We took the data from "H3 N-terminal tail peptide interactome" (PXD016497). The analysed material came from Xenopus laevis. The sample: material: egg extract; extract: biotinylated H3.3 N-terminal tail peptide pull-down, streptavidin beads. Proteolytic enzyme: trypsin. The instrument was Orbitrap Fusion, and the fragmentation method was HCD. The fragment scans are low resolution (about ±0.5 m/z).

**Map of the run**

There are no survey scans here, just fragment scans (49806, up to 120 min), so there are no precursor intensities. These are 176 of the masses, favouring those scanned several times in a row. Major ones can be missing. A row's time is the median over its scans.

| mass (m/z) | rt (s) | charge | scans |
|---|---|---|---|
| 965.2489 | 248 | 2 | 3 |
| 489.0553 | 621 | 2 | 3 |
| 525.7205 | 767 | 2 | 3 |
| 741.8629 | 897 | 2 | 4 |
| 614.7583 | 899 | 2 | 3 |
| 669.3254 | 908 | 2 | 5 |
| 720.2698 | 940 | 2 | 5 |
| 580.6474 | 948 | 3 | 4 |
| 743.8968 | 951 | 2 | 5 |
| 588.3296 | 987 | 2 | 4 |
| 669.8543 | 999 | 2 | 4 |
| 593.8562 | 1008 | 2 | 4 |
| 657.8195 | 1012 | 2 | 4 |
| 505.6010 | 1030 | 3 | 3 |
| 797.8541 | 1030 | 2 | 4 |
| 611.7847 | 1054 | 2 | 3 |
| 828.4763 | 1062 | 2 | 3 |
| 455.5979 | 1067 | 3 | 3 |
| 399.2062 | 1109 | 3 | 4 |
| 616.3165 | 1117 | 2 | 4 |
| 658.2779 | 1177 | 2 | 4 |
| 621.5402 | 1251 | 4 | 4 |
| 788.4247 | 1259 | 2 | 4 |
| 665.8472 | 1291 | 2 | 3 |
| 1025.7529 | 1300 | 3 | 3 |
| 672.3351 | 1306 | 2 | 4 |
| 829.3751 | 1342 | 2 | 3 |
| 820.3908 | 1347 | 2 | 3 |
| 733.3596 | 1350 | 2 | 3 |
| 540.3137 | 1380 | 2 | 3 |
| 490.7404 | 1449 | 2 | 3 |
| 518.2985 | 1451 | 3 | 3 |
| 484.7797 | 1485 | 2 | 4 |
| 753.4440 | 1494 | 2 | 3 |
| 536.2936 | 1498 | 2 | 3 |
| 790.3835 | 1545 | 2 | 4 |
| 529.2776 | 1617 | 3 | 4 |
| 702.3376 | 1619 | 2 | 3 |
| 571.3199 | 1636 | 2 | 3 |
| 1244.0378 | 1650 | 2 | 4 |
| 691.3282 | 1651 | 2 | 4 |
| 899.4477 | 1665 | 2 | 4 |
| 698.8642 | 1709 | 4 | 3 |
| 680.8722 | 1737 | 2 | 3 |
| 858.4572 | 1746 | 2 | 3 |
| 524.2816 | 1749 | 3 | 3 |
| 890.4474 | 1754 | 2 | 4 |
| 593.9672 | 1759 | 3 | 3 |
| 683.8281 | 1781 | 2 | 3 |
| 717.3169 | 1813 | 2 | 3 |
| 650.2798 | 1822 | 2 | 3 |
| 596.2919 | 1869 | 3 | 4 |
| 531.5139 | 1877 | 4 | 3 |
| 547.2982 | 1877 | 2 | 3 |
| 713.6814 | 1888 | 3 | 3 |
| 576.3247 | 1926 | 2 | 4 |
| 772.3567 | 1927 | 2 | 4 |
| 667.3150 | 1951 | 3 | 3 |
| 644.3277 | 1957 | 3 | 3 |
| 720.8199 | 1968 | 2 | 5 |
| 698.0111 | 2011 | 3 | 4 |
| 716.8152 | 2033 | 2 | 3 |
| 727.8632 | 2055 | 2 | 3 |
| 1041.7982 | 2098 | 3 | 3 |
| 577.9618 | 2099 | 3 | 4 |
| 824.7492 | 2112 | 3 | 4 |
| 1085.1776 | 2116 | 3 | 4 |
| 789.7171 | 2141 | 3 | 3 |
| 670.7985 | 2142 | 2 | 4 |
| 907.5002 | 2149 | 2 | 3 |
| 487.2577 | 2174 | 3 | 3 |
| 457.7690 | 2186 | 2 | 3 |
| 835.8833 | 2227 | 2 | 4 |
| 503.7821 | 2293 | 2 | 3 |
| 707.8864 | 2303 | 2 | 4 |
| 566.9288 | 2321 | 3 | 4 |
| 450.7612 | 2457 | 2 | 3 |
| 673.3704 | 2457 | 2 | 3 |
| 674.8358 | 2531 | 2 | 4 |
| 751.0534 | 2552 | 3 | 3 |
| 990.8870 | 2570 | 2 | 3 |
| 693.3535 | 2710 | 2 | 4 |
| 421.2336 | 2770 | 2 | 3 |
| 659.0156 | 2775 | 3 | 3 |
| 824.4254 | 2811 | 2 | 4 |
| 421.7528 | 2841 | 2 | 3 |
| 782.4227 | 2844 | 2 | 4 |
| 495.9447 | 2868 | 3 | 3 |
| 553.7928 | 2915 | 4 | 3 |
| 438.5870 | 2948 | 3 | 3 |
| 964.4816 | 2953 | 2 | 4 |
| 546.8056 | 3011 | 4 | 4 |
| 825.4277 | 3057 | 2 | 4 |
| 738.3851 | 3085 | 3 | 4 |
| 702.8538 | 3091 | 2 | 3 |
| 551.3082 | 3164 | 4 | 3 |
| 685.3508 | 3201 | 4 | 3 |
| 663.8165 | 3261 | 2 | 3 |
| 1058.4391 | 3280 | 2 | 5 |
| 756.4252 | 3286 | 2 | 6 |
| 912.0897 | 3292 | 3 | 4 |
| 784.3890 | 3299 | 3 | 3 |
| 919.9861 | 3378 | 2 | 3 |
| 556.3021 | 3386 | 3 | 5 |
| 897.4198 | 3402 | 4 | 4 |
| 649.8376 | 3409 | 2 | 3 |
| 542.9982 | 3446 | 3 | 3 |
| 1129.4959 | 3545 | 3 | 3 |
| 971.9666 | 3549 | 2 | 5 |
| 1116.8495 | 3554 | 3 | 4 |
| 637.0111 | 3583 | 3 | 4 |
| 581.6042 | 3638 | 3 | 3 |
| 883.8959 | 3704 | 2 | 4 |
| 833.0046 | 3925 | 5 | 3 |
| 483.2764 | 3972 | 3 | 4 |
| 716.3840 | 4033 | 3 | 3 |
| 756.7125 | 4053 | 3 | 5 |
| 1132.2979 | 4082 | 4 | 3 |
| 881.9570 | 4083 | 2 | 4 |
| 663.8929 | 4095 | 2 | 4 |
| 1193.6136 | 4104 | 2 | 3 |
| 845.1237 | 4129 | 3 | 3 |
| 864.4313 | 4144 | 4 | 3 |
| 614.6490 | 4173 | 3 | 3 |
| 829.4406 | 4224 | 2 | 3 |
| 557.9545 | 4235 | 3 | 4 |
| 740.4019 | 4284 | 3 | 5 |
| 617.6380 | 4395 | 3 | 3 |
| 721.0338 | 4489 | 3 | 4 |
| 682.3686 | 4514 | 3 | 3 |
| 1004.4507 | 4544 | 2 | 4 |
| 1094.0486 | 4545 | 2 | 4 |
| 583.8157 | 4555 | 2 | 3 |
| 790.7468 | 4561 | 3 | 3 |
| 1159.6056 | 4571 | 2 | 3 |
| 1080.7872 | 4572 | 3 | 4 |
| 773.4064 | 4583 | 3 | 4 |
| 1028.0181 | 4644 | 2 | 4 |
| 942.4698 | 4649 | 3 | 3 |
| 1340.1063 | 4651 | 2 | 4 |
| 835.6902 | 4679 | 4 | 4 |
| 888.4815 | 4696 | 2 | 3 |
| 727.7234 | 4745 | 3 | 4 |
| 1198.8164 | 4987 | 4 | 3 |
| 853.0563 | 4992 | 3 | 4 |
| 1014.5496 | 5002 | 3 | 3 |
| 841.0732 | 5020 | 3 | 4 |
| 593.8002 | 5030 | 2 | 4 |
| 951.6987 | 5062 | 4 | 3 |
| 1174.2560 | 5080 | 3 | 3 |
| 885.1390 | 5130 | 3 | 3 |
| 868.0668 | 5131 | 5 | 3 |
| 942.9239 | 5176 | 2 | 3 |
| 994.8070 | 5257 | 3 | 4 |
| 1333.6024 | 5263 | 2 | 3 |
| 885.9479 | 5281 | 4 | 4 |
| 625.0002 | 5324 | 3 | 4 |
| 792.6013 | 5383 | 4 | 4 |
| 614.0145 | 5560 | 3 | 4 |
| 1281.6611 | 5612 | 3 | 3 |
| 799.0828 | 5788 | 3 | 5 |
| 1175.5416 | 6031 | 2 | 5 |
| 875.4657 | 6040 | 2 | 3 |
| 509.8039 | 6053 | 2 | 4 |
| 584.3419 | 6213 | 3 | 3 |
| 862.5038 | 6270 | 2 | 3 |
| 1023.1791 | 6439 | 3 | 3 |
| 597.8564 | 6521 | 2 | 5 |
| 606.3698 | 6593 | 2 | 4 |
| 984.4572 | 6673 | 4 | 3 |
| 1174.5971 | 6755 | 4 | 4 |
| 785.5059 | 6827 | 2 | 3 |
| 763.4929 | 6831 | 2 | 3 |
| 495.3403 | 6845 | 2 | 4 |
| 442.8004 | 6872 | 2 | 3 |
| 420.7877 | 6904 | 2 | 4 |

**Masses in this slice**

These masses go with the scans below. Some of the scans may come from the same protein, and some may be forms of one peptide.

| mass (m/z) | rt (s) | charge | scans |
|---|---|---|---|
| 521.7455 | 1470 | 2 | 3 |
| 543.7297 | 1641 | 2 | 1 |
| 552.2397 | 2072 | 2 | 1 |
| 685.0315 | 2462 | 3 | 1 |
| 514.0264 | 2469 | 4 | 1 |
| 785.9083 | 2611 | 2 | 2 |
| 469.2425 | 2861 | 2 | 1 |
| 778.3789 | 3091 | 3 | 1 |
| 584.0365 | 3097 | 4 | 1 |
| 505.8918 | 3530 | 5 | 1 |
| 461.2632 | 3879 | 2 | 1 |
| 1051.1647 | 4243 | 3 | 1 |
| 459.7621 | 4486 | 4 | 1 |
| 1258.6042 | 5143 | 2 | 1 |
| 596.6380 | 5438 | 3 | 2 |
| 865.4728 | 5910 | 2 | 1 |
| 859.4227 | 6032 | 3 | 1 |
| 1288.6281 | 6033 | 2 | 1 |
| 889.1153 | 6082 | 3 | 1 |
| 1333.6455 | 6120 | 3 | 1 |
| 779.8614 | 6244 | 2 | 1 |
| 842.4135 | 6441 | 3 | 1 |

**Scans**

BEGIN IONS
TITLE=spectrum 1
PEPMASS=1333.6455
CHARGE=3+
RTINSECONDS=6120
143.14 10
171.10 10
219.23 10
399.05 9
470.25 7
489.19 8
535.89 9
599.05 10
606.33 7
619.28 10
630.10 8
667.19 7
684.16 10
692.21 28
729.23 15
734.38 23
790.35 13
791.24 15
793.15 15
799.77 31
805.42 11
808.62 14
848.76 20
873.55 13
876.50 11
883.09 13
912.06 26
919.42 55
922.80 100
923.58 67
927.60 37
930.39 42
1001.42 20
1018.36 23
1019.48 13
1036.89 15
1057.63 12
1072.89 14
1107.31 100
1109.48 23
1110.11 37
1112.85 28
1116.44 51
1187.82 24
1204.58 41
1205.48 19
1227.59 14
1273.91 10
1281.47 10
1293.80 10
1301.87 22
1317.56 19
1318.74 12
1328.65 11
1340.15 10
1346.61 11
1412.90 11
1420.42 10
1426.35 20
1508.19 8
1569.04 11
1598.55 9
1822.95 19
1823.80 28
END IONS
Sequences that fit: {"AVEVDNTASNLNSNDAFVLTTPSASYLWVGQGSTNVEK": 0.90}
Assignments: {"143.14": "a2", "171.10": "b2", "489.19": "y4", "729.23": "b7", "734.38": "y7", "912.06": "y17^2+", "919.42": "y9", "1001.42": "b10", "1018.36": "y10", "1019.48": "y10 13C", "1110.11": "y21-H2O^2+", "1204.58": "y11", "1205.48": "y11 13C", "1317.56": "y12", "1318.74": "y12 13C", "1569.04": "b30^2+", "1822.95": "y17"}

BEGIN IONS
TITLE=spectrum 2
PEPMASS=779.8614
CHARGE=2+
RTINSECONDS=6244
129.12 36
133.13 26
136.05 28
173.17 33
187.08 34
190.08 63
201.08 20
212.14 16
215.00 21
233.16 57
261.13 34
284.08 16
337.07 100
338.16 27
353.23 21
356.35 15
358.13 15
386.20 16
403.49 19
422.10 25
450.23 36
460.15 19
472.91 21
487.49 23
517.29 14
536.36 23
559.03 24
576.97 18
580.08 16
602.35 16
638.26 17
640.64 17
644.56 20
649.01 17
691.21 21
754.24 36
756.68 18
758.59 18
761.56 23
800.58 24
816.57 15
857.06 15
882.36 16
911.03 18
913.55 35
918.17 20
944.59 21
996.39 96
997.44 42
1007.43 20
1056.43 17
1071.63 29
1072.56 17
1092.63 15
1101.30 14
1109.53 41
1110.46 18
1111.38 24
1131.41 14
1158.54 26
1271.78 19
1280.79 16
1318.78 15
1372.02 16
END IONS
Sequences that fit: {"[+42.0106]-M[+15.9949]FLINQYMGGGGGR": 0.99}
Assignments: {"136.05": "immonium Y", "190.08": "b1", "337.07": "b2", "386.20": "y5-NH3", "450.23": "b3", "460.15": "y6", "754.24": "y8", "882.36": "y9", "996.39": "y10", "997.44": "y10 13C", "1109.53": "y11", "1110.46": "y11 13C"}

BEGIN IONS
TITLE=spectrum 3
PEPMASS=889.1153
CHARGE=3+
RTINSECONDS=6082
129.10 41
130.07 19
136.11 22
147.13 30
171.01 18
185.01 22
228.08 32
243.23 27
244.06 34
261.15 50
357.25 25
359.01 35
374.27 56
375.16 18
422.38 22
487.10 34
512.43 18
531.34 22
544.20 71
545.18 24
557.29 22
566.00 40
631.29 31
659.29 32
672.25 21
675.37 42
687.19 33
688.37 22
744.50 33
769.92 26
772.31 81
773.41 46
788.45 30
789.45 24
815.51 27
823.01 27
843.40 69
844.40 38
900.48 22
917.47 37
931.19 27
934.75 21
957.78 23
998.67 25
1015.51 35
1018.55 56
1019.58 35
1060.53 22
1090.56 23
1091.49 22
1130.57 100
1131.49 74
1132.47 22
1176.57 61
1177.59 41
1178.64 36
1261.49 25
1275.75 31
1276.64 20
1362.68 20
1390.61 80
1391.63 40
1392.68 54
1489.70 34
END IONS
Sequences that fit: {"RLFNQLAGDDMEVSATELMGILNK": 0.99}
Assignments: {"129.10": "a1 or y1-H2O", "147.13": "y1", "244.06": "y2-NH3 or y4^2+", "261.15": "y2", "357.25": "y3-NH3", "374.27": "y3", "375.16": "y3 13C", "422.38": "b7^2+", "487.10": "y4", "531.34": "b4", "544.20": "y5", "545.18": "y5 13C", "566.00": "b10^2+", "631.29": "b11^2+", "659.29": "b5", "675.37": "y6", "772.31": "b6", "773.41": "b6 13C", "788.45": "y7", "815.51": "a7 or b15-H2O^2+", "843.40": "b7", "844.40": "b7 13C", "900.48": "b8", "917.47": "y8", "1015.51": "b9", "1018.55": "y9", "1019.58": "y9 13C", "1130.57": "b10", "1131.49": "b10 13C", "1176.57": "y11", "1177.59": "y11 13C", "1261.49": "b11", "1275.75": "y12", "1276.64": "y12 13C", "1390.61": "b12", "1391.63": "b12 13C", "1489.70": "b13"}

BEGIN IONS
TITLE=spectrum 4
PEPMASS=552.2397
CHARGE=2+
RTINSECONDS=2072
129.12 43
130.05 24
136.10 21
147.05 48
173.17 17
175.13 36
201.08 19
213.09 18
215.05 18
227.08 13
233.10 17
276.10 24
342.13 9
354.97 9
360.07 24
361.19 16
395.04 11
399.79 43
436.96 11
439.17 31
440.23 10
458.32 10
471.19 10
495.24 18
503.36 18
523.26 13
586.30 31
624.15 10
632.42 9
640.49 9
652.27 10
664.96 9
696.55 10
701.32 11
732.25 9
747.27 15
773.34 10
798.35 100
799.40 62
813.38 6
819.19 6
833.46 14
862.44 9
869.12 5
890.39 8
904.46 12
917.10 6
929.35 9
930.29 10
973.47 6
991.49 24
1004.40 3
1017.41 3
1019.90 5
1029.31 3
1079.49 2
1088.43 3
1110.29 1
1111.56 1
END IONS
Sequences that fit: {"SSMPDFYEK": 0.99}
Assignments: {"129.12": "y1-H2O", "136.10": "immonium Y", "147.05": "y1 or a2", "175.13": "b2", "276.10": "y2", "399.79": "y6^2+", "439.17": "y3", "440.23": "y3 13C", "586.30": "y4", "701.32": "y5", "798.35": "y6", "799.40": "y6 13C", "929.35": "y7"}

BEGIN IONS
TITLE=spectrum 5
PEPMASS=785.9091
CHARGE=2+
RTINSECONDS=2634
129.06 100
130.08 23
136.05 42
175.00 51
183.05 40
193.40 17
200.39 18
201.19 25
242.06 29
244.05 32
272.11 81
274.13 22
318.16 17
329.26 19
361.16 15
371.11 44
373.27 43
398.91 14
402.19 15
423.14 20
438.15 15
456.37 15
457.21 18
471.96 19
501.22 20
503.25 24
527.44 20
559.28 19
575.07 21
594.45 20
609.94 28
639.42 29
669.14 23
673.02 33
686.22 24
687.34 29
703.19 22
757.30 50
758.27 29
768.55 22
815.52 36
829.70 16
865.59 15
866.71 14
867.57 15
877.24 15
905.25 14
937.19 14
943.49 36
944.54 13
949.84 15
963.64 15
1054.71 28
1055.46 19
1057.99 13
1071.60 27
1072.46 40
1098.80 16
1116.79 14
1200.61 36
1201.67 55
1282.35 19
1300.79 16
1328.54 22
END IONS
Sequences that fit: {"[+42.0106]-SAAVEQQQQSVVVR": 0.90}
Assignments: {"130.08": "b1", "175.00": "y1", "183.05": "b2-H2O", "201.19": "b2", "244.05": "a3", "272.11": "b3", "274.13": "y2", "371.11": "b4", "373.27": "y3", "559.28": "y5", "687.34": "y6", "815.52": "y7", "943.49": "y8", "944.54": "y8 13C", "1071.60": "y9", "1200.61": "y10"}

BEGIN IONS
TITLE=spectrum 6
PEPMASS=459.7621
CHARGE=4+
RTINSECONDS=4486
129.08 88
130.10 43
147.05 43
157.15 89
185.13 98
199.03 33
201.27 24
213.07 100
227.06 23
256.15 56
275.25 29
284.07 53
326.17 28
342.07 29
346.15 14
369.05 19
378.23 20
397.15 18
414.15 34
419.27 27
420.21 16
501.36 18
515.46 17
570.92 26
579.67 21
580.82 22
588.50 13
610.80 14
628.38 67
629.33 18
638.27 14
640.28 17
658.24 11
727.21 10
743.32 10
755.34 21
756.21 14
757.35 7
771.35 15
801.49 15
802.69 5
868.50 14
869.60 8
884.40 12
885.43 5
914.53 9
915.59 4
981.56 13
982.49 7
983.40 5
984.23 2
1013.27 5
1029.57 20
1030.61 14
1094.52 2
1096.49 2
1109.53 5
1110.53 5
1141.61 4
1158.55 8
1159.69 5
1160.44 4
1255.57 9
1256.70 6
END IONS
Sequences that fit: {"ALAPDLPEDLYHLIKK": 0.99}
Assignments: {"129.08": "y1-H2O", "147.05": "y1", "157.15": "a2", "185.13": "b2", "256.15": "b3", "275.25": "y2", "419.27": "y10^3+", "501.36": "y4", "515.46": "y8^2+", "570.92": "y9-H2O^2+", "579.67": "y9^2+", "628.38": "y10^2+", "801.49": "y6", "914.53": "y7", "915.59": "y7 13C", "1029.57": "y8", "1030.61": "y8 13C", "1141.61": "y9-NH3", "1158.55": "y9", "1159.69": "y9 13C", "1255.57": "y10", "1256.70": "y10 13C"}

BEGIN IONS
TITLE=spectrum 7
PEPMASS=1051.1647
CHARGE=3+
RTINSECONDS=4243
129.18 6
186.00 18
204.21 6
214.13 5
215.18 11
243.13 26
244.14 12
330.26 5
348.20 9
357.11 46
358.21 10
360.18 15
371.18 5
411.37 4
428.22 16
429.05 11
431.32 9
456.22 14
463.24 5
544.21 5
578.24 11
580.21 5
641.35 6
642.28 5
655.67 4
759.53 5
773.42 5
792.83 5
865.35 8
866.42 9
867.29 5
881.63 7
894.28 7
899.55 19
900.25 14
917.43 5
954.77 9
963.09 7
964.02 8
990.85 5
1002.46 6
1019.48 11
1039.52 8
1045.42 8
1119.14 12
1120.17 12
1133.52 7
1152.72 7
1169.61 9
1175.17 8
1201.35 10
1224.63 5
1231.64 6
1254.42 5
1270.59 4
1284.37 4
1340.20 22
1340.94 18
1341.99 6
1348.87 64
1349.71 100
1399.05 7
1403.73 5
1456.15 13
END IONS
Sequences that fit: {"IENVPFDVTVLHESPAMAAQHGMVDDGSGK": 0.99}
Assignments: {"129.18": "y1-H2O", "204.21": "y2", "215.18": "a2", "243.13": "b2", "348.20": "y4", "357.11": "b3", "358.21": "b3 13C", "428.22": "a4", "456.22": "b4", "463.24": "y5", "578.24": "y6", "865.35": "y9", "866.42": "b16-NH3^2+ or b16-H2O^2+", "894.28": "y18^2+", "899.55": "y26^3+", "963.09": "y19^2+", "1019.48": "y20^2+", "1348.87": "y26^2+", "1403.73": "y14"}

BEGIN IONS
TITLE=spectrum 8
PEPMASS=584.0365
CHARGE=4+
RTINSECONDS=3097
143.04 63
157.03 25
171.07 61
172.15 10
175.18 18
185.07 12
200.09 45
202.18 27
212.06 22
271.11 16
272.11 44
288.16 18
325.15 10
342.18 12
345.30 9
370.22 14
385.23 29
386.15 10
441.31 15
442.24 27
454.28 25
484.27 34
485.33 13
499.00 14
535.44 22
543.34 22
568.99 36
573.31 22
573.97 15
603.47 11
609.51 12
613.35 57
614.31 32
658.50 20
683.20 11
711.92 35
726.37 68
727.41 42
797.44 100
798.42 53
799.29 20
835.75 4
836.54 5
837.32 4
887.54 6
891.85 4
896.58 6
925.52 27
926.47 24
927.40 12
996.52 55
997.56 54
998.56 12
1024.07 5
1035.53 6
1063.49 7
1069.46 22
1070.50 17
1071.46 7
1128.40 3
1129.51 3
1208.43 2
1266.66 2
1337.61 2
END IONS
Sequences that fit: {"SNPNIHFSVMHPGWADTPAVR": 0.99}
Assignments: {"157.03": "y1-H2O", "175.18": "y1", "185.07": "b2-NH3", "202.18": "b2", "271.11": "a3", "272.11": "y5^2+", "345.30": "y3", "385.23": "a4", "442.24": "y4", "499.00": "b9^2+", "535.44": "y10^2+", "543.34": "y5", "603.47": "y16^3+", "658.50": "y6", "835.75": "y15^2+", "996.52": "b9", "1069.46": "y10", "1070.50": "y10 13C", "1337.61": "y12"}

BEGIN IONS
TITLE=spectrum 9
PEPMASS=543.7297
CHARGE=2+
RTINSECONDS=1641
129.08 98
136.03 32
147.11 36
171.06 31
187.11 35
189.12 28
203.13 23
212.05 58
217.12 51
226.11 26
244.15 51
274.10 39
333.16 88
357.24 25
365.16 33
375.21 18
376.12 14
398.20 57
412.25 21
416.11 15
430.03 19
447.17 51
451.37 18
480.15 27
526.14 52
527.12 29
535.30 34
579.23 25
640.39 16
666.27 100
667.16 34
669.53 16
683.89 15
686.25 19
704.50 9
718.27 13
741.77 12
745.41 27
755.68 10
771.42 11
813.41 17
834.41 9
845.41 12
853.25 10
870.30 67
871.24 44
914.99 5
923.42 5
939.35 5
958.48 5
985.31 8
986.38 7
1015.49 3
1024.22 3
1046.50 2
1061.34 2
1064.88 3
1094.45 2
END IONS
Sequences that fit: {"TDGFSVDSCR": 0.99}
Assignments: {"189.12": "a2", "217.12": "b2", "274.10": "b3", "365.16": "y3", "480.15": "y4", "579.23": "y5", "666.27": "y6", "667.16": "y6 13C", "813.41": "y7", "853.25": "y8-NH3", "870.30": "y8", "871.24": "y8 13C", "985.31": "y9"}

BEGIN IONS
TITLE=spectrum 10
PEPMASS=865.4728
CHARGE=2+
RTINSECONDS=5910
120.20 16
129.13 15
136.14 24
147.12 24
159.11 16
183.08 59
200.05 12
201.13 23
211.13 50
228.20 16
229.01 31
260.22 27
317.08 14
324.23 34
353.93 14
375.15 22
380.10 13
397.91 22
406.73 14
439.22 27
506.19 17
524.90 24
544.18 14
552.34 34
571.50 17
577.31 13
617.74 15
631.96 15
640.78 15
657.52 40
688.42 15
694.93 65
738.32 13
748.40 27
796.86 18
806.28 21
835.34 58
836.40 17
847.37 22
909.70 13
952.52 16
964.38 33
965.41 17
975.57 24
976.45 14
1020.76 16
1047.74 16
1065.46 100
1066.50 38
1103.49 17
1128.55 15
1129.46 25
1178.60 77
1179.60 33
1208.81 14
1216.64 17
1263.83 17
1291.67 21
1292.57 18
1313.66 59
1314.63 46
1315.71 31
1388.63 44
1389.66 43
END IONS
Sequences that fit: {"LDLPLLTEGQQFDLK": 0.99}
Assignments: {"129.13": "y1-H2O", "147.12": "y1", "201.13": "a2", "211.13": "b2-H2O", "229.01": "b2", "260.22": "y2", "324.23": "b3-H2O", "375.15": "y3", "439.22": "b4", "552.34": "b5", "694.93": "y12^2+", "748.40": "b7-H2O", "835.34": "y7", "836.40": "y7 13C", "952.52": "b9", "964.38": "y8", "965.41": "y8 13C", "1065.46": "y9", "1066.50": "y9 13C", "1178.60": "y10", "1179.60": "y10 13C", "1291.67": "y11", "1292.57": "y11 13C", "1388.63": "y12", "1389.66": "y12 13C"}

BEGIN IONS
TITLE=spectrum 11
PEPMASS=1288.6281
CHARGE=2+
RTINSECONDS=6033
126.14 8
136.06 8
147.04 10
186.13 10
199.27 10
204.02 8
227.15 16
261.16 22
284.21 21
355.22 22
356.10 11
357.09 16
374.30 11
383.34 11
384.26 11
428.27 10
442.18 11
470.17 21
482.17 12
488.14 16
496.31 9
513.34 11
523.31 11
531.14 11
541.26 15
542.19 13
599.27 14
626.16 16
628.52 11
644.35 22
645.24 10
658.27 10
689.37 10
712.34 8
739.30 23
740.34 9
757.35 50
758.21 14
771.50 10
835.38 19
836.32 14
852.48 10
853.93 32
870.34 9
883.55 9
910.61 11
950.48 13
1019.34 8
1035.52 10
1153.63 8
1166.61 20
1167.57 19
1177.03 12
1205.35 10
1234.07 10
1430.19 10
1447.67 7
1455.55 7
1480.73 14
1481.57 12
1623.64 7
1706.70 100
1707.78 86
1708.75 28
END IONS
Sequences that fit: {"ILGVSASEIPEGQETDDFWGALGGK": 0.99}
Assignments: {"147.04": "y1", "186.13": "y2-H2O", "199.27": "a2", "204.02": "y2", "227.15": "b2", "261.16": "y3", "284.21": "b3", "355.22": "a4", "357.09": "y4-NH3", "374.30": "y4", "383.34": "b4", "428.27": "y5-NH3", "470.17": "b5", "513.34": "a6", "523.31": "b6-H2O", "541.26": "b6", "712.34": "y13^2+", "739.30": "b8-H2O", "740.34": "b8-H2O 13C", "757.35": "b8", "758.21": "b8 13C", "835.38": "y8", "852.48": "b9-H2O", "853.93": "y16^2+", "870.34": "b9", "910.61": "y17^2+", "950.48": "y9", "1153.63": "b12", "1166.61": "y11", "1167.57": "y11 13C", "1480.73": "y14", "1481.57": "y14 13C", "1706.70": "y16", "1707.78": "y16 13C"}

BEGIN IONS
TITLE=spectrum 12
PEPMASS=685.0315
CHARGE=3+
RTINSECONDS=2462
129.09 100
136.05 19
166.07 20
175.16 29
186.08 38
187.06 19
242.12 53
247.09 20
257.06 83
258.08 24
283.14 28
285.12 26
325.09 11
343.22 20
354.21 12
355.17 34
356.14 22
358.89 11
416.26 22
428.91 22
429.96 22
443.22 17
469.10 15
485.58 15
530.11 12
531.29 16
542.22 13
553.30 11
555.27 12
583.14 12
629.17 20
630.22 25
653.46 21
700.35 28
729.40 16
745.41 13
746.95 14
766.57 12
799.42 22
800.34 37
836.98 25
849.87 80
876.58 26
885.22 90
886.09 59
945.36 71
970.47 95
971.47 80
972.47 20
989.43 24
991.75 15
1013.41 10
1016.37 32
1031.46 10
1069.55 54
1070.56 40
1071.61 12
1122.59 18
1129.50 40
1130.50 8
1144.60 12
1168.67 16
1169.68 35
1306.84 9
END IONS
Sequences that fit: {"AGGVASGFTHVVPNEVDIKR": 0.99}
Assignments: {"129.09": "b2", "175.16": "y1", "186.08": "b3", "285.12": "b4", "416.26": "y3", "443.22": "b6 or b10^2+", "531.29": "y4", "542.22": "b12^2+", "629.17": "b8-H2O", "630.22": "y5", "653.46": "y11^2+", "849.87": "y15^2+", "885.22": "y16^2+", "970.47": "y8", "991.75": "y19^2+", "1069.55": "y9", "1070.56": "y9 13C", "1168.67": "y10"}

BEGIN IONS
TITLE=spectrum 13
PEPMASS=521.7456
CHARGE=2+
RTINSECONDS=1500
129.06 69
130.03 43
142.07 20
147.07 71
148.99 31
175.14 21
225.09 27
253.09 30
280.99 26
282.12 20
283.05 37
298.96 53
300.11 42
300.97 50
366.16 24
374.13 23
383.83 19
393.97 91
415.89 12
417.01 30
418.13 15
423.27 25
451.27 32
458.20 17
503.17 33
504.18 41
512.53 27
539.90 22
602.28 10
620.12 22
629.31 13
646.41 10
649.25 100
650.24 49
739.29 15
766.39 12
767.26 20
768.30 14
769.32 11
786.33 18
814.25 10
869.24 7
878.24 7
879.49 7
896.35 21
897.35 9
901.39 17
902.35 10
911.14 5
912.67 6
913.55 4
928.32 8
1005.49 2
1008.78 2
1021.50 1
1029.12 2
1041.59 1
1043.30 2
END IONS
Sequences that fit: {"[+42.0106]-VDHPEFEK": 0.99}
Assignments: {"129.06": "y1-H2O", "142.07": "b1", "147.07": "y1", "366.16": "a3", "393.97": "b3 or y6^2+", "423.27": "y3", "451.27": "y7^2+", "512.53": "p-H2O^2+", "602.28": "b5-H2O", "620.12": "b5", "649.25": "y5", "650.24": "y5 13C", "739.29": "a6", "767.26": "b6", "786.33": "y6", "878.24": "b7-H2O", "896.35": "b7", "897.35": "b7 13C", "901.39": "y7", "902.35": "y7 13C"}

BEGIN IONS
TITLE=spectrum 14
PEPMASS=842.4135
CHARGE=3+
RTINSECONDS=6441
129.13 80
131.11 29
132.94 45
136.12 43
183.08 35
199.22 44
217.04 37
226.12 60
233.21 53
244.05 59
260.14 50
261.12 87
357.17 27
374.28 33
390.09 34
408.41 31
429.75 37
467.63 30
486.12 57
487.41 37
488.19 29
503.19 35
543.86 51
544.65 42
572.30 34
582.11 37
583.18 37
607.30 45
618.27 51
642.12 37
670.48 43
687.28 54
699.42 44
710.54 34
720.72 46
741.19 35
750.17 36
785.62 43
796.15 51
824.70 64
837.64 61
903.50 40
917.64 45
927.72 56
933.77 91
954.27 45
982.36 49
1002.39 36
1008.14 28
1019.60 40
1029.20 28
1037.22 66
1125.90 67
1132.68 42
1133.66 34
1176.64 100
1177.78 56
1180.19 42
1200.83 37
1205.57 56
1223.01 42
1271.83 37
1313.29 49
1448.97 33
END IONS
Against scan 3, this peptide measures about 140.11 Da lighter. Shared peaks include that scan's y3, y4 and y11.
Sequences that fit: {"LFNQLAGDDM[+15.9949]EVSATELMGILNK": 0.85, "LFNQLAGDDMEVSATELM[+15.9949]GILNK": 0.05}
The fragments leave the site open.
Assignments for the leading candidate: {"131.11": "y2^2+ or b2^2+", "233.21": "a2", "261.12": "y2 or b2", "357.17": "b3-H2O or y3-NH3", "374.28": "y3", "487.41": "y4", "503.19": "b4", "687.28": "b6", "1176.64": "y11", "1177.78": "y11 13C"}

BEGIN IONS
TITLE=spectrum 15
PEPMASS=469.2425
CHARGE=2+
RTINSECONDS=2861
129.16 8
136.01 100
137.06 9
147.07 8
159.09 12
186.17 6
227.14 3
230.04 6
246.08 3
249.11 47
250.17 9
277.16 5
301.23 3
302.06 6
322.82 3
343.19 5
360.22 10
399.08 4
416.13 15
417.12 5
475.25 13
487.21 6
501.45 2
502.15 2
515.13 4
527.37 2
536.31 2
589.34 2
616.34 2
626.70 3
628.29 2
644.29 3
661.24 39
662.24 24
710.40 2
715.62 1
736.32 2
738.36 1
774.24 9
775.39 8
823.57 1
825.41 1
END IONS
Sequences that fit: {"YLWDNVK": 0.99}
Assignments: {"129.16": "y1-H2O", "147.07": "y1", "159.09": "immonium W", "246.08": "y2", "249.11": "a2", "277.16": "b2", "343.19": "y3-NH3", "360.22": "y3", "475.25": "y4", "644.29": "y5-NH3", "661.24": "y5", "774.24": "y6 or b6-NH3"}

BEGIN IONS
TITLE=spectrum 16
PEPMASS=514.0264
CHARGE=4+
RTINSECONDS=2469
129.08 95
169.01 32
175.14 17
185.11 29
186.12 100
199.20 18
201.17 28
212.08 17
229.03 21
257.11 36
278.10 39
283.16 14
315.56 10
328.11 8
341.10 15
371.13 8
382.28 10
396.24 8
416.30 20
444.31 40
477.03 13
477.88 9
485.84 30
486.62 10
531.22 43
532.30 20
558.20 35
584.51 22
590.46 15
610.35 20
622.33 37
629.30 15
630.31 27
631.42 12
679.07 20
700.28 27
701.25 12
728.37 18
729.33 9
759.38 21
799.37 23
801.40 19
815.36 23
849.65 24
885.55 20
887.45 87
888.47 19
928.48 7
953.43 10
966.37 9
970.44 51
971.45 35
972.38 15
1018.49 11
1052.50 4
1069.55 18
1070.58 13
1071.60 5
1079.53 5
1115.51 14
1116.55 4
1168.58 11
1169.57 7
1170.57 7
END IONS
The same neutral mass as scan 12, at another charge and at about the same time. Recurring here: that scan's y1, y3, y4, y5, y8, y9, y10 and y15^2+.
Sequences that fit: {"AGGVASGFTHVVPNEVDIKR": 0.99}
Assignments: {"129.08": "b2", "175.14": "y1", "186.12": "b3", "257.11": "a4", "328.11": "a5", "416.30": "y3", "485.84": "y8^2+", "531.22": "y4", "532.30": "y4 13C", "590.46": "y16^3+ or b13^2+", "629.30": "b8-H2O", "630.31": "y5", "631.42": "y5 13C", "759.38": "y6", "849.65": "y15^2+", "953.43": "y8-NH3", "966.37": "b11-H2O", "970.44": "y8", "971.45": "y8 13C", "1052.50": "y9-NH3", "1069.55": "y9", "1070.58": "y9 13C", "1168.58": "y10", "1169.57": "y10 13C"}

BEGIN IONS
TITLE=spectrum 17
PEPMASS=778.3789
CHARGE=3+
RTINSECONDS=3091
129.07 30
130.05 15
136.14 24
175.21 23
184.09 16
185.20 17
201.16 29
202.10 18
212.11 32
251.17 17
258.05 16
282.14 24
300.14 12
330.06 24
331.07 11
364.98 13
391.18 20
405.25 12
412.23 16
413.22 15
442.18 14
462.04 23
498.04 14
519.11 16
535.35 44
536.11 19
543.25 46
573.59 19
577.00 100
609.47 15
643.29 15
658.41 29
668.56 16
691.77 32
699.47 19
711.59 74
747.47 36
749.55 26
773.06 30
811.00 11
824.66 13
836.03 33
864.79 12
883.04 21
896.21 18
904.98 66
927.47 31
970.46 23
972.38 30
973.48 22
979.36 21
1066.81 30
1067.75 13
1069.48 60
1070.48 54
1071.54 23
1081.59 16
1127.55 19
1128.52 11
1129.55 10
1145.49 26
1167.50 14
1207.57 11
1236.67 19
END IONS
The same neutral mass as scan 8, at another charge and at about the same time. Recurring here: that scan's y1, y4, y5, y6, y10, y10^2+ and y15^2+.
Sequences that fit: {"SNPNIHFSVMHPGWADTPAVR": 0.99}
Assignments: {"175.21": "y1", "184.09": "b2-H2O", "282.14": "b3-NH3", "442.18": "y4", "535.35": "y10^2+", "543.25": "y5", "658.41": "y6", "711.59": "y19^3+", "749.55": "y20^3+", "836.03": "y15^2+", "896.21": "b16^2+ or y16-NH3^2+", "972.38": "y9", "973.48": "y9 13C", "979.36": "b9-NH3", "1066.81": "y19^2+", "1069.48": "y10", "1127.55": "b10", "1128.52": "b10 13C"}

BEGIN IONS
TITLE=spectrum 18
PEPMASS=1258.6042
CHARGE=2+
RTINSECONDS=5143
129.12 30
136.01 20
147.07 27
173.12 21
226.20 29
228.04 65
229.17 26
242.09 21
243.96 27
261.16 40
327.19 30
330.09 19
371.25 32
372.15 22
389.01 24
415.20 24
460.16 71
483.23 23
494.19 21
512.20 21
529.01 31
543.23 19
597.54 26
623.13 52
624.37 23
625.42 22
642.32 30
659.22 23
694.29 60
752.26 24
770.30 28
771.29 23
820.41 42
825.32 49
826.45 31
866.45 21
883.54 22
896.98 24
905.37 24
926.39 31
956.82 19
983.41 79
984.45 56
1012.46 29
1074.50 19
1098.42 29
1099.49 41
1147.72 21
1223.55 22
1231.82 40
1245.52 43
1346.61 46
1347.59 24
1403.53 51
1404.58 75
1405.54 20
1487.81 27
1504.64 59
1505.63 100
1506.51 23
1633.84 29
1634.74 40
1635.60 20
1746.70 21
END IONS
Sequences that fit: {"LNVSDLQLETGTFDGTMAYAQNK": 0.99}
Assignments: {"129.12": "y1-H2O", "136.01": "immonium Y", "147.07": "y1", "228.04": "b2", "261.16": "y2", "327.19": "b3", "371.25": "y3-H2O", "460.16": "y4", "512.20": "b5-NH3", "623.13": "y5 or y11^2+", "642.32": "b6", "694.29": "y6", "752.26": "b7-H2O", "770.30": "b7", "825.32": "y7", "826.45": "y7 13C", "866.45": "b8-NH3", "883.54": "b8", "926.39": "y8", "983.41": "y9", "984.45": "y9 13C", "1012.46": "b9", "1098.42": "y10", "1245.52": "y11", "1346.61": "y12", "1347.59": "y12 13C", "1403.53": "y13", "1504.64": "y14", "1633.84": "y15", "1746.70": "y16"}

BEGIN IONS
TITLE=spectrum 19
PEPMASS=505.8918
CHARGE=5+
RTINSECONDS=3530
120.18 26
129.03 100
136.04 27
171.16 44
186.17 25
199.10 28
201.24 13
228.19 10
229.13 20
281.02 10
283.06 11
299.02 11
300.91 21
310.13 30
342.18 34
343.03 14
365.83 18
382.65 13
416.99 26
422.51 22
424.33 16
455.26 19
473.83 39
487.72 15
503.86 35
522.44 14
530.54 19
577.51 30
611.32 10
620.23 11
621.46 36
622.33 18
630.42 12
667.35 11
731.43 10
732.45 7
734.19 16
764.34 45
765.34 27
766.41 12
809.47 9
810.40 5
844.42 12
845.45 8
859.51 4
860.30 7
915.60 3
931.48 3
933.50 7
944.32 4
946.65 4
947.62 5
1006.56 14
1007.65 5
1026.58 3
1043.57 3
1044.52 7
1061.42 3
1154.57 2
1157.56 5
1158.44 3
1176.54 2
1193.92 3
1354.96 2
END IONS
Sequences that fit: {"VVQGKEPAHLISLFGGKPMIIYK": 0.99}
Assignments: {"120.18": "immonium F", "129.03": "y1-H2O", "136.04": "immonium Y", "171.16": "a2", "199.10": "b2", "310.13": "y2", "382.65": "y6^2+", "473.83": "b9^2+", "503.86": "y9^2+", "530.54": "b10^2+", "577.51": "y10^2+", "621.46": "b12-H2O^2+", "630.42": "b12^2+", "667.35": "y5", "734.19": "y13^2+", "764.34": "y6", "765.34": "y6 13C", "809.47": "b8", "810.40": "b8 13C", "931.48": "y8-H2O", "946.65": "b9", "1006.56": "y9", "1154.57": "b11-H2O"}

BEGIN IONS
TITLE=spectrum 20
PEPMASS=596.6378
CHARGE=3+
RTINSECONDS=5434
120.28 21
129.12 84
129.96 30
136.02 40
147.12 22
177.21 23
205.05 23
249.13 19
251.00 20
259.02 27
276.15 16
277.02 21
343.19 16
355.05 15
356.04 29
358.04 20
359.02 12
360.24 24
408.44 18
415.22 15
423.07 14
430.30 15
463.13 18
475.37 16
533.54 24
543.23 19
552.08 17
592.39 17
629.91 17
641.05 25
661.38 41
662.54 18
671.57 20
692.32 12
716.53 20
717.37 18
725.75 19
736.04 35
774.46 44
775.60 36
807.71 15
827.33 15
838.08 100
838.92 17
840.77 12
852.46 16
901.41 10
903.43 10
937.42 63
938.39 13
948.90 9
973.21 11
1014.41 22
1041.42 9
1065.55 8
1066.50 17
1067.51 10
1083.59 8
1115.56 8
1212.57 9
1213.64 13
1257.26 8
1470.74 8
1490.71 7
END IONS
Compared with scan 15, the neutral mass is about 850.42 Da heavier. The peaks in common include that scan's y1, y3, y4 and y5.
Sequences that fit: {"LGFEEFKYLWDNVK": 0.99}
Assignments: {"129.12": "y1-H2O", "136.02": "immonium Y", "147.12": "y1", "343.19": "y3-NH3", "356.04": "y8^3+", "360.24": "y3", "475.37": "y4", "533.54": "y8^2+", "661.38": "y5", "662.54": "y5 13C", "671.57": "y10^2+", "736.04": "y11^2+", "774.46": "y6", "838.08": "y13^2+", "937.42": "y7", "938.39": "y7 13C", "1014.41": "b8", "1065.55": "y8", "1212.57": "y9", "1470.74": "y11"}

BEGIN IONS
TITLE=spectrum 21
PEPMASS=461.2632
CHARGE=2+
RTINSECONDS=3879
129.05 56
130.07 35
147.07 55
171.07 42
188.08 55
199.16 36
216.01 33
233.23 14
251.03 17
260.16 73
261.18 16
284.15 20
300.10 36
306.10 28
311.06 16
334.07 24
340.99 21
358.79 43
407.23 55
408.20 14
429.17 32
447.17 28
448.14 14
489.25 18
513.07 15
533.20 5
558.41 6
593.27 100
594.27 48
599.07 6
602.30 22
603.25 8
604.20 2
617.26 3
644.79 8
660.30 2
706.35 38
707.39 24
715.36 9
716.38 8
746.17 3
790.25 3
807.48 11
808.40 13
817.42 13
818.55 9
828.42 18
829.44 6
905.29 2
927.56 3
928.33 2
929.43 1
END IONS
Sequences that fit: {"NTIWFLK": 0.99}
Assignments: {"129.05": "y1-H2O", "147.07": "y1", "188.08": "a2", "216.01": "b2", "260.16": "y2", "311.06": "b3-H2O", "407.23": "y3", "408.20": "y3 13C", "593.27": "y4", "594.27": "y4 13C", "706.35": "y5", "790.25": "y6-NH3", "807.48": "y6"}

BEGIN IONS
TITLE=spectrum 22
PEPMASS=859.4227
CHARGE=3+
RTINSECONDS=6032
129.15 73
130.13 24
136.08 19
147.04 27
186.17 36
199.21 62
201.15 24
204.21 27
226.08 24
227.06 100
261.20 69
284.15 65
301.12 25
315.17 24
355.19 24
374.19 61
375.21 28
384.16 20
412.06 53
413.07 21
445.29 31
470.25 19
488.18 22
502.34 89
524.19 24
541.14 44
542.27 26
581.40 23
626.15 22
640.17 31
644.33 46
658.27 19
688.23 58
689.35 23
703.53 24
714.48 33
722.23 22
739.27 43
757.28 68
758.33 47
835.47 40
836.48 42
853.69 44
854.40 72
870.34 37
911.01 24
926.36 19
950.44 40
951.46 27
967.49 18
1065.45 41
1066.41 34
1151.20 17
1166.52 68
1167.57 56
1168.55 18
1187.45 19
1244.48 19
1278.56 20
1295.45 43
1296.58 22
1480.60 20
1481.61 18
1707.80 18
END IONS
Same neutral mass as scan 11, in a different charge state and at about the same time. The peaks in common include that scan's y1, y2, y3, y4, y8, y9, y11 and y14.
Sequences that fit: {"ILGVSASEIPEGQETDDFWGALGGK": 0.99}
Assignments: {"129.15": "y1-H2O", "147.04": "y1", "186.17": "y2-H2O", "199.21": "a2", "204.21": "y2", "227.06": "b2", "261.20": "y3", "284.15": "b3", "355.19": "a4", "374.19": "y4", "445.29": "y5", "470.25": "b5", "502.34": "y6", "541.14": "b6", "688.23": "y7", "689.35": "y7 13C", "703.53": "y13-H2O^2+", "739.27": "b8-H2O", "757.28": "b8", "835.47": "y8", "870.34": "b9", "950.44": "y9", "951.46": "y9 13C", "967.49": "b10", "1065.45": "y10", "1166.52": "y11", "1167.57": "y11 13C", "1187.45": "b23^2+", "1278.56": "y12-NH3", "1295.45": "y12", "1296.58": "y12 13C", "1480.60": "y14", "1481.61": "y14 13C"}

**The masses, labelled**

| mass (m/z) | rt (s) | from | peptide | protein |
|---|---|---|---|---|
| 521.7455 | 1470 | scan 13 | [+42.0106]-VDHPEFEK | gsn.S |
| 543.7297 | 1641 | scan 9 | TDGFSVDSCR | capns2.L |
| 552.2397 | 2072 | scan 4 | SSMPDFYEK | dhrs12.L |
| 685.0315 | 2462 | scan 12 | AGGVASGFTHVVPNEVDIKR | gsn.S |
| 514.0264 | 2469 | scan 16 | AGGVASGFTHVVPNEVDIKR | gsn.S |
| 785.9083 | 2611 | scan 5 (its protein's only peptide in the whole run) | [+42.0106]-SAAVEQQQQSVVVR | plin2.S (rests on one peptide) |
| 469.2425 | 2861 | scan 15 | YLWDNVK | capns2.L |
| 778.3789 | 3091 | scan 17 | SNPNIHFSVMHPGWADTPAVR | dhrs12.L |
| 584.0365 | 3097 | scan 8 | SNPNIHFSVMHPGWADTPAVR | dhrs12.L |
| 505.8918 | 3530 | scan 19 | VVQGKEPAHLISLFGGKPMIIYK | gsn.S |
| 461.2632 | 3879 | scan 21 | NTIWFLK | dhrs12.L |
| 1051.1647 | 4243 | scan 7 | IENVPFDVTVLHESPAMAAQHGMVDDGSGK | gsn.S |
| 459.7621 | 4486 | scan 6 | ALAPDLPEDLYHLIKK | a variant or close relative of rps13 |
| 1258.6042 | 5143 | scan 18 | LNVSDLQLETGTFDGTMAYAQNK | dhrs12.L |
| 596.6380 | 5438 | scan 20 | LGFEEFKYLWDNVK | capns2.L |
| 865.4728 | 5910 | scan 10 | LDLPLLTEGQQFDLK | srrm2.L |
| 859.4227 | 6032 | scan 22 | ILGVSASEIPEGQETDDFWGALGGK | gsn.S |
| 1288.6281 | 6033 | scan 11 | ILGVSASEIPEGQETDDFWGALGGK | gsn.S |
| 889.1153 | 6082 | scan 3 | RLFNQLAGDDMEVSATELMGILNK | capns2.L |
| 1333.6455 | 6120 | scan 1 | AVEVDNTASNLNSNDAFVLTTPSASYLWVGQGSTNVEK | gsn.S |
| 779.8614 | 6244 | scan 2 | [+42.0106]-M[+15.9949]FLINQYMGGGGGR | capns2.L |
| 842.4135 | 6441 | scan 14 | LFNQLAGDDM[+15.9949]EVSATELMGILNK (site uncertain) | capns2.L |

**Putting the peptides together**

- Scans 1, 7, 11, 12, 13, 16, 19 and 22: 6 peptides of Gelsolin (gsn.S, A0A8J0TN99). These scans cover residues 19-26, 134-153, 382-411, 496-518, 548-585 and 594-618 of its 751 residues.
- Scans 2, 3, 9, 14, 15 and 20: 6 peptides of Calpain small subunit 1 (capns2.L, A0A1L8F971). These scans cover residues 1-14, 63-86, 96-105 and 119-132 of its 228 residues.
- Scans 4, 8, 17, 18 and 21: 4 peptides of Dehydrogenase/reductase (SDR family) member 12 L homeolog (dhrs12.L, Q66J66). These scans cover residues 6-12, 183-205 and 218-247 of its 323 residues.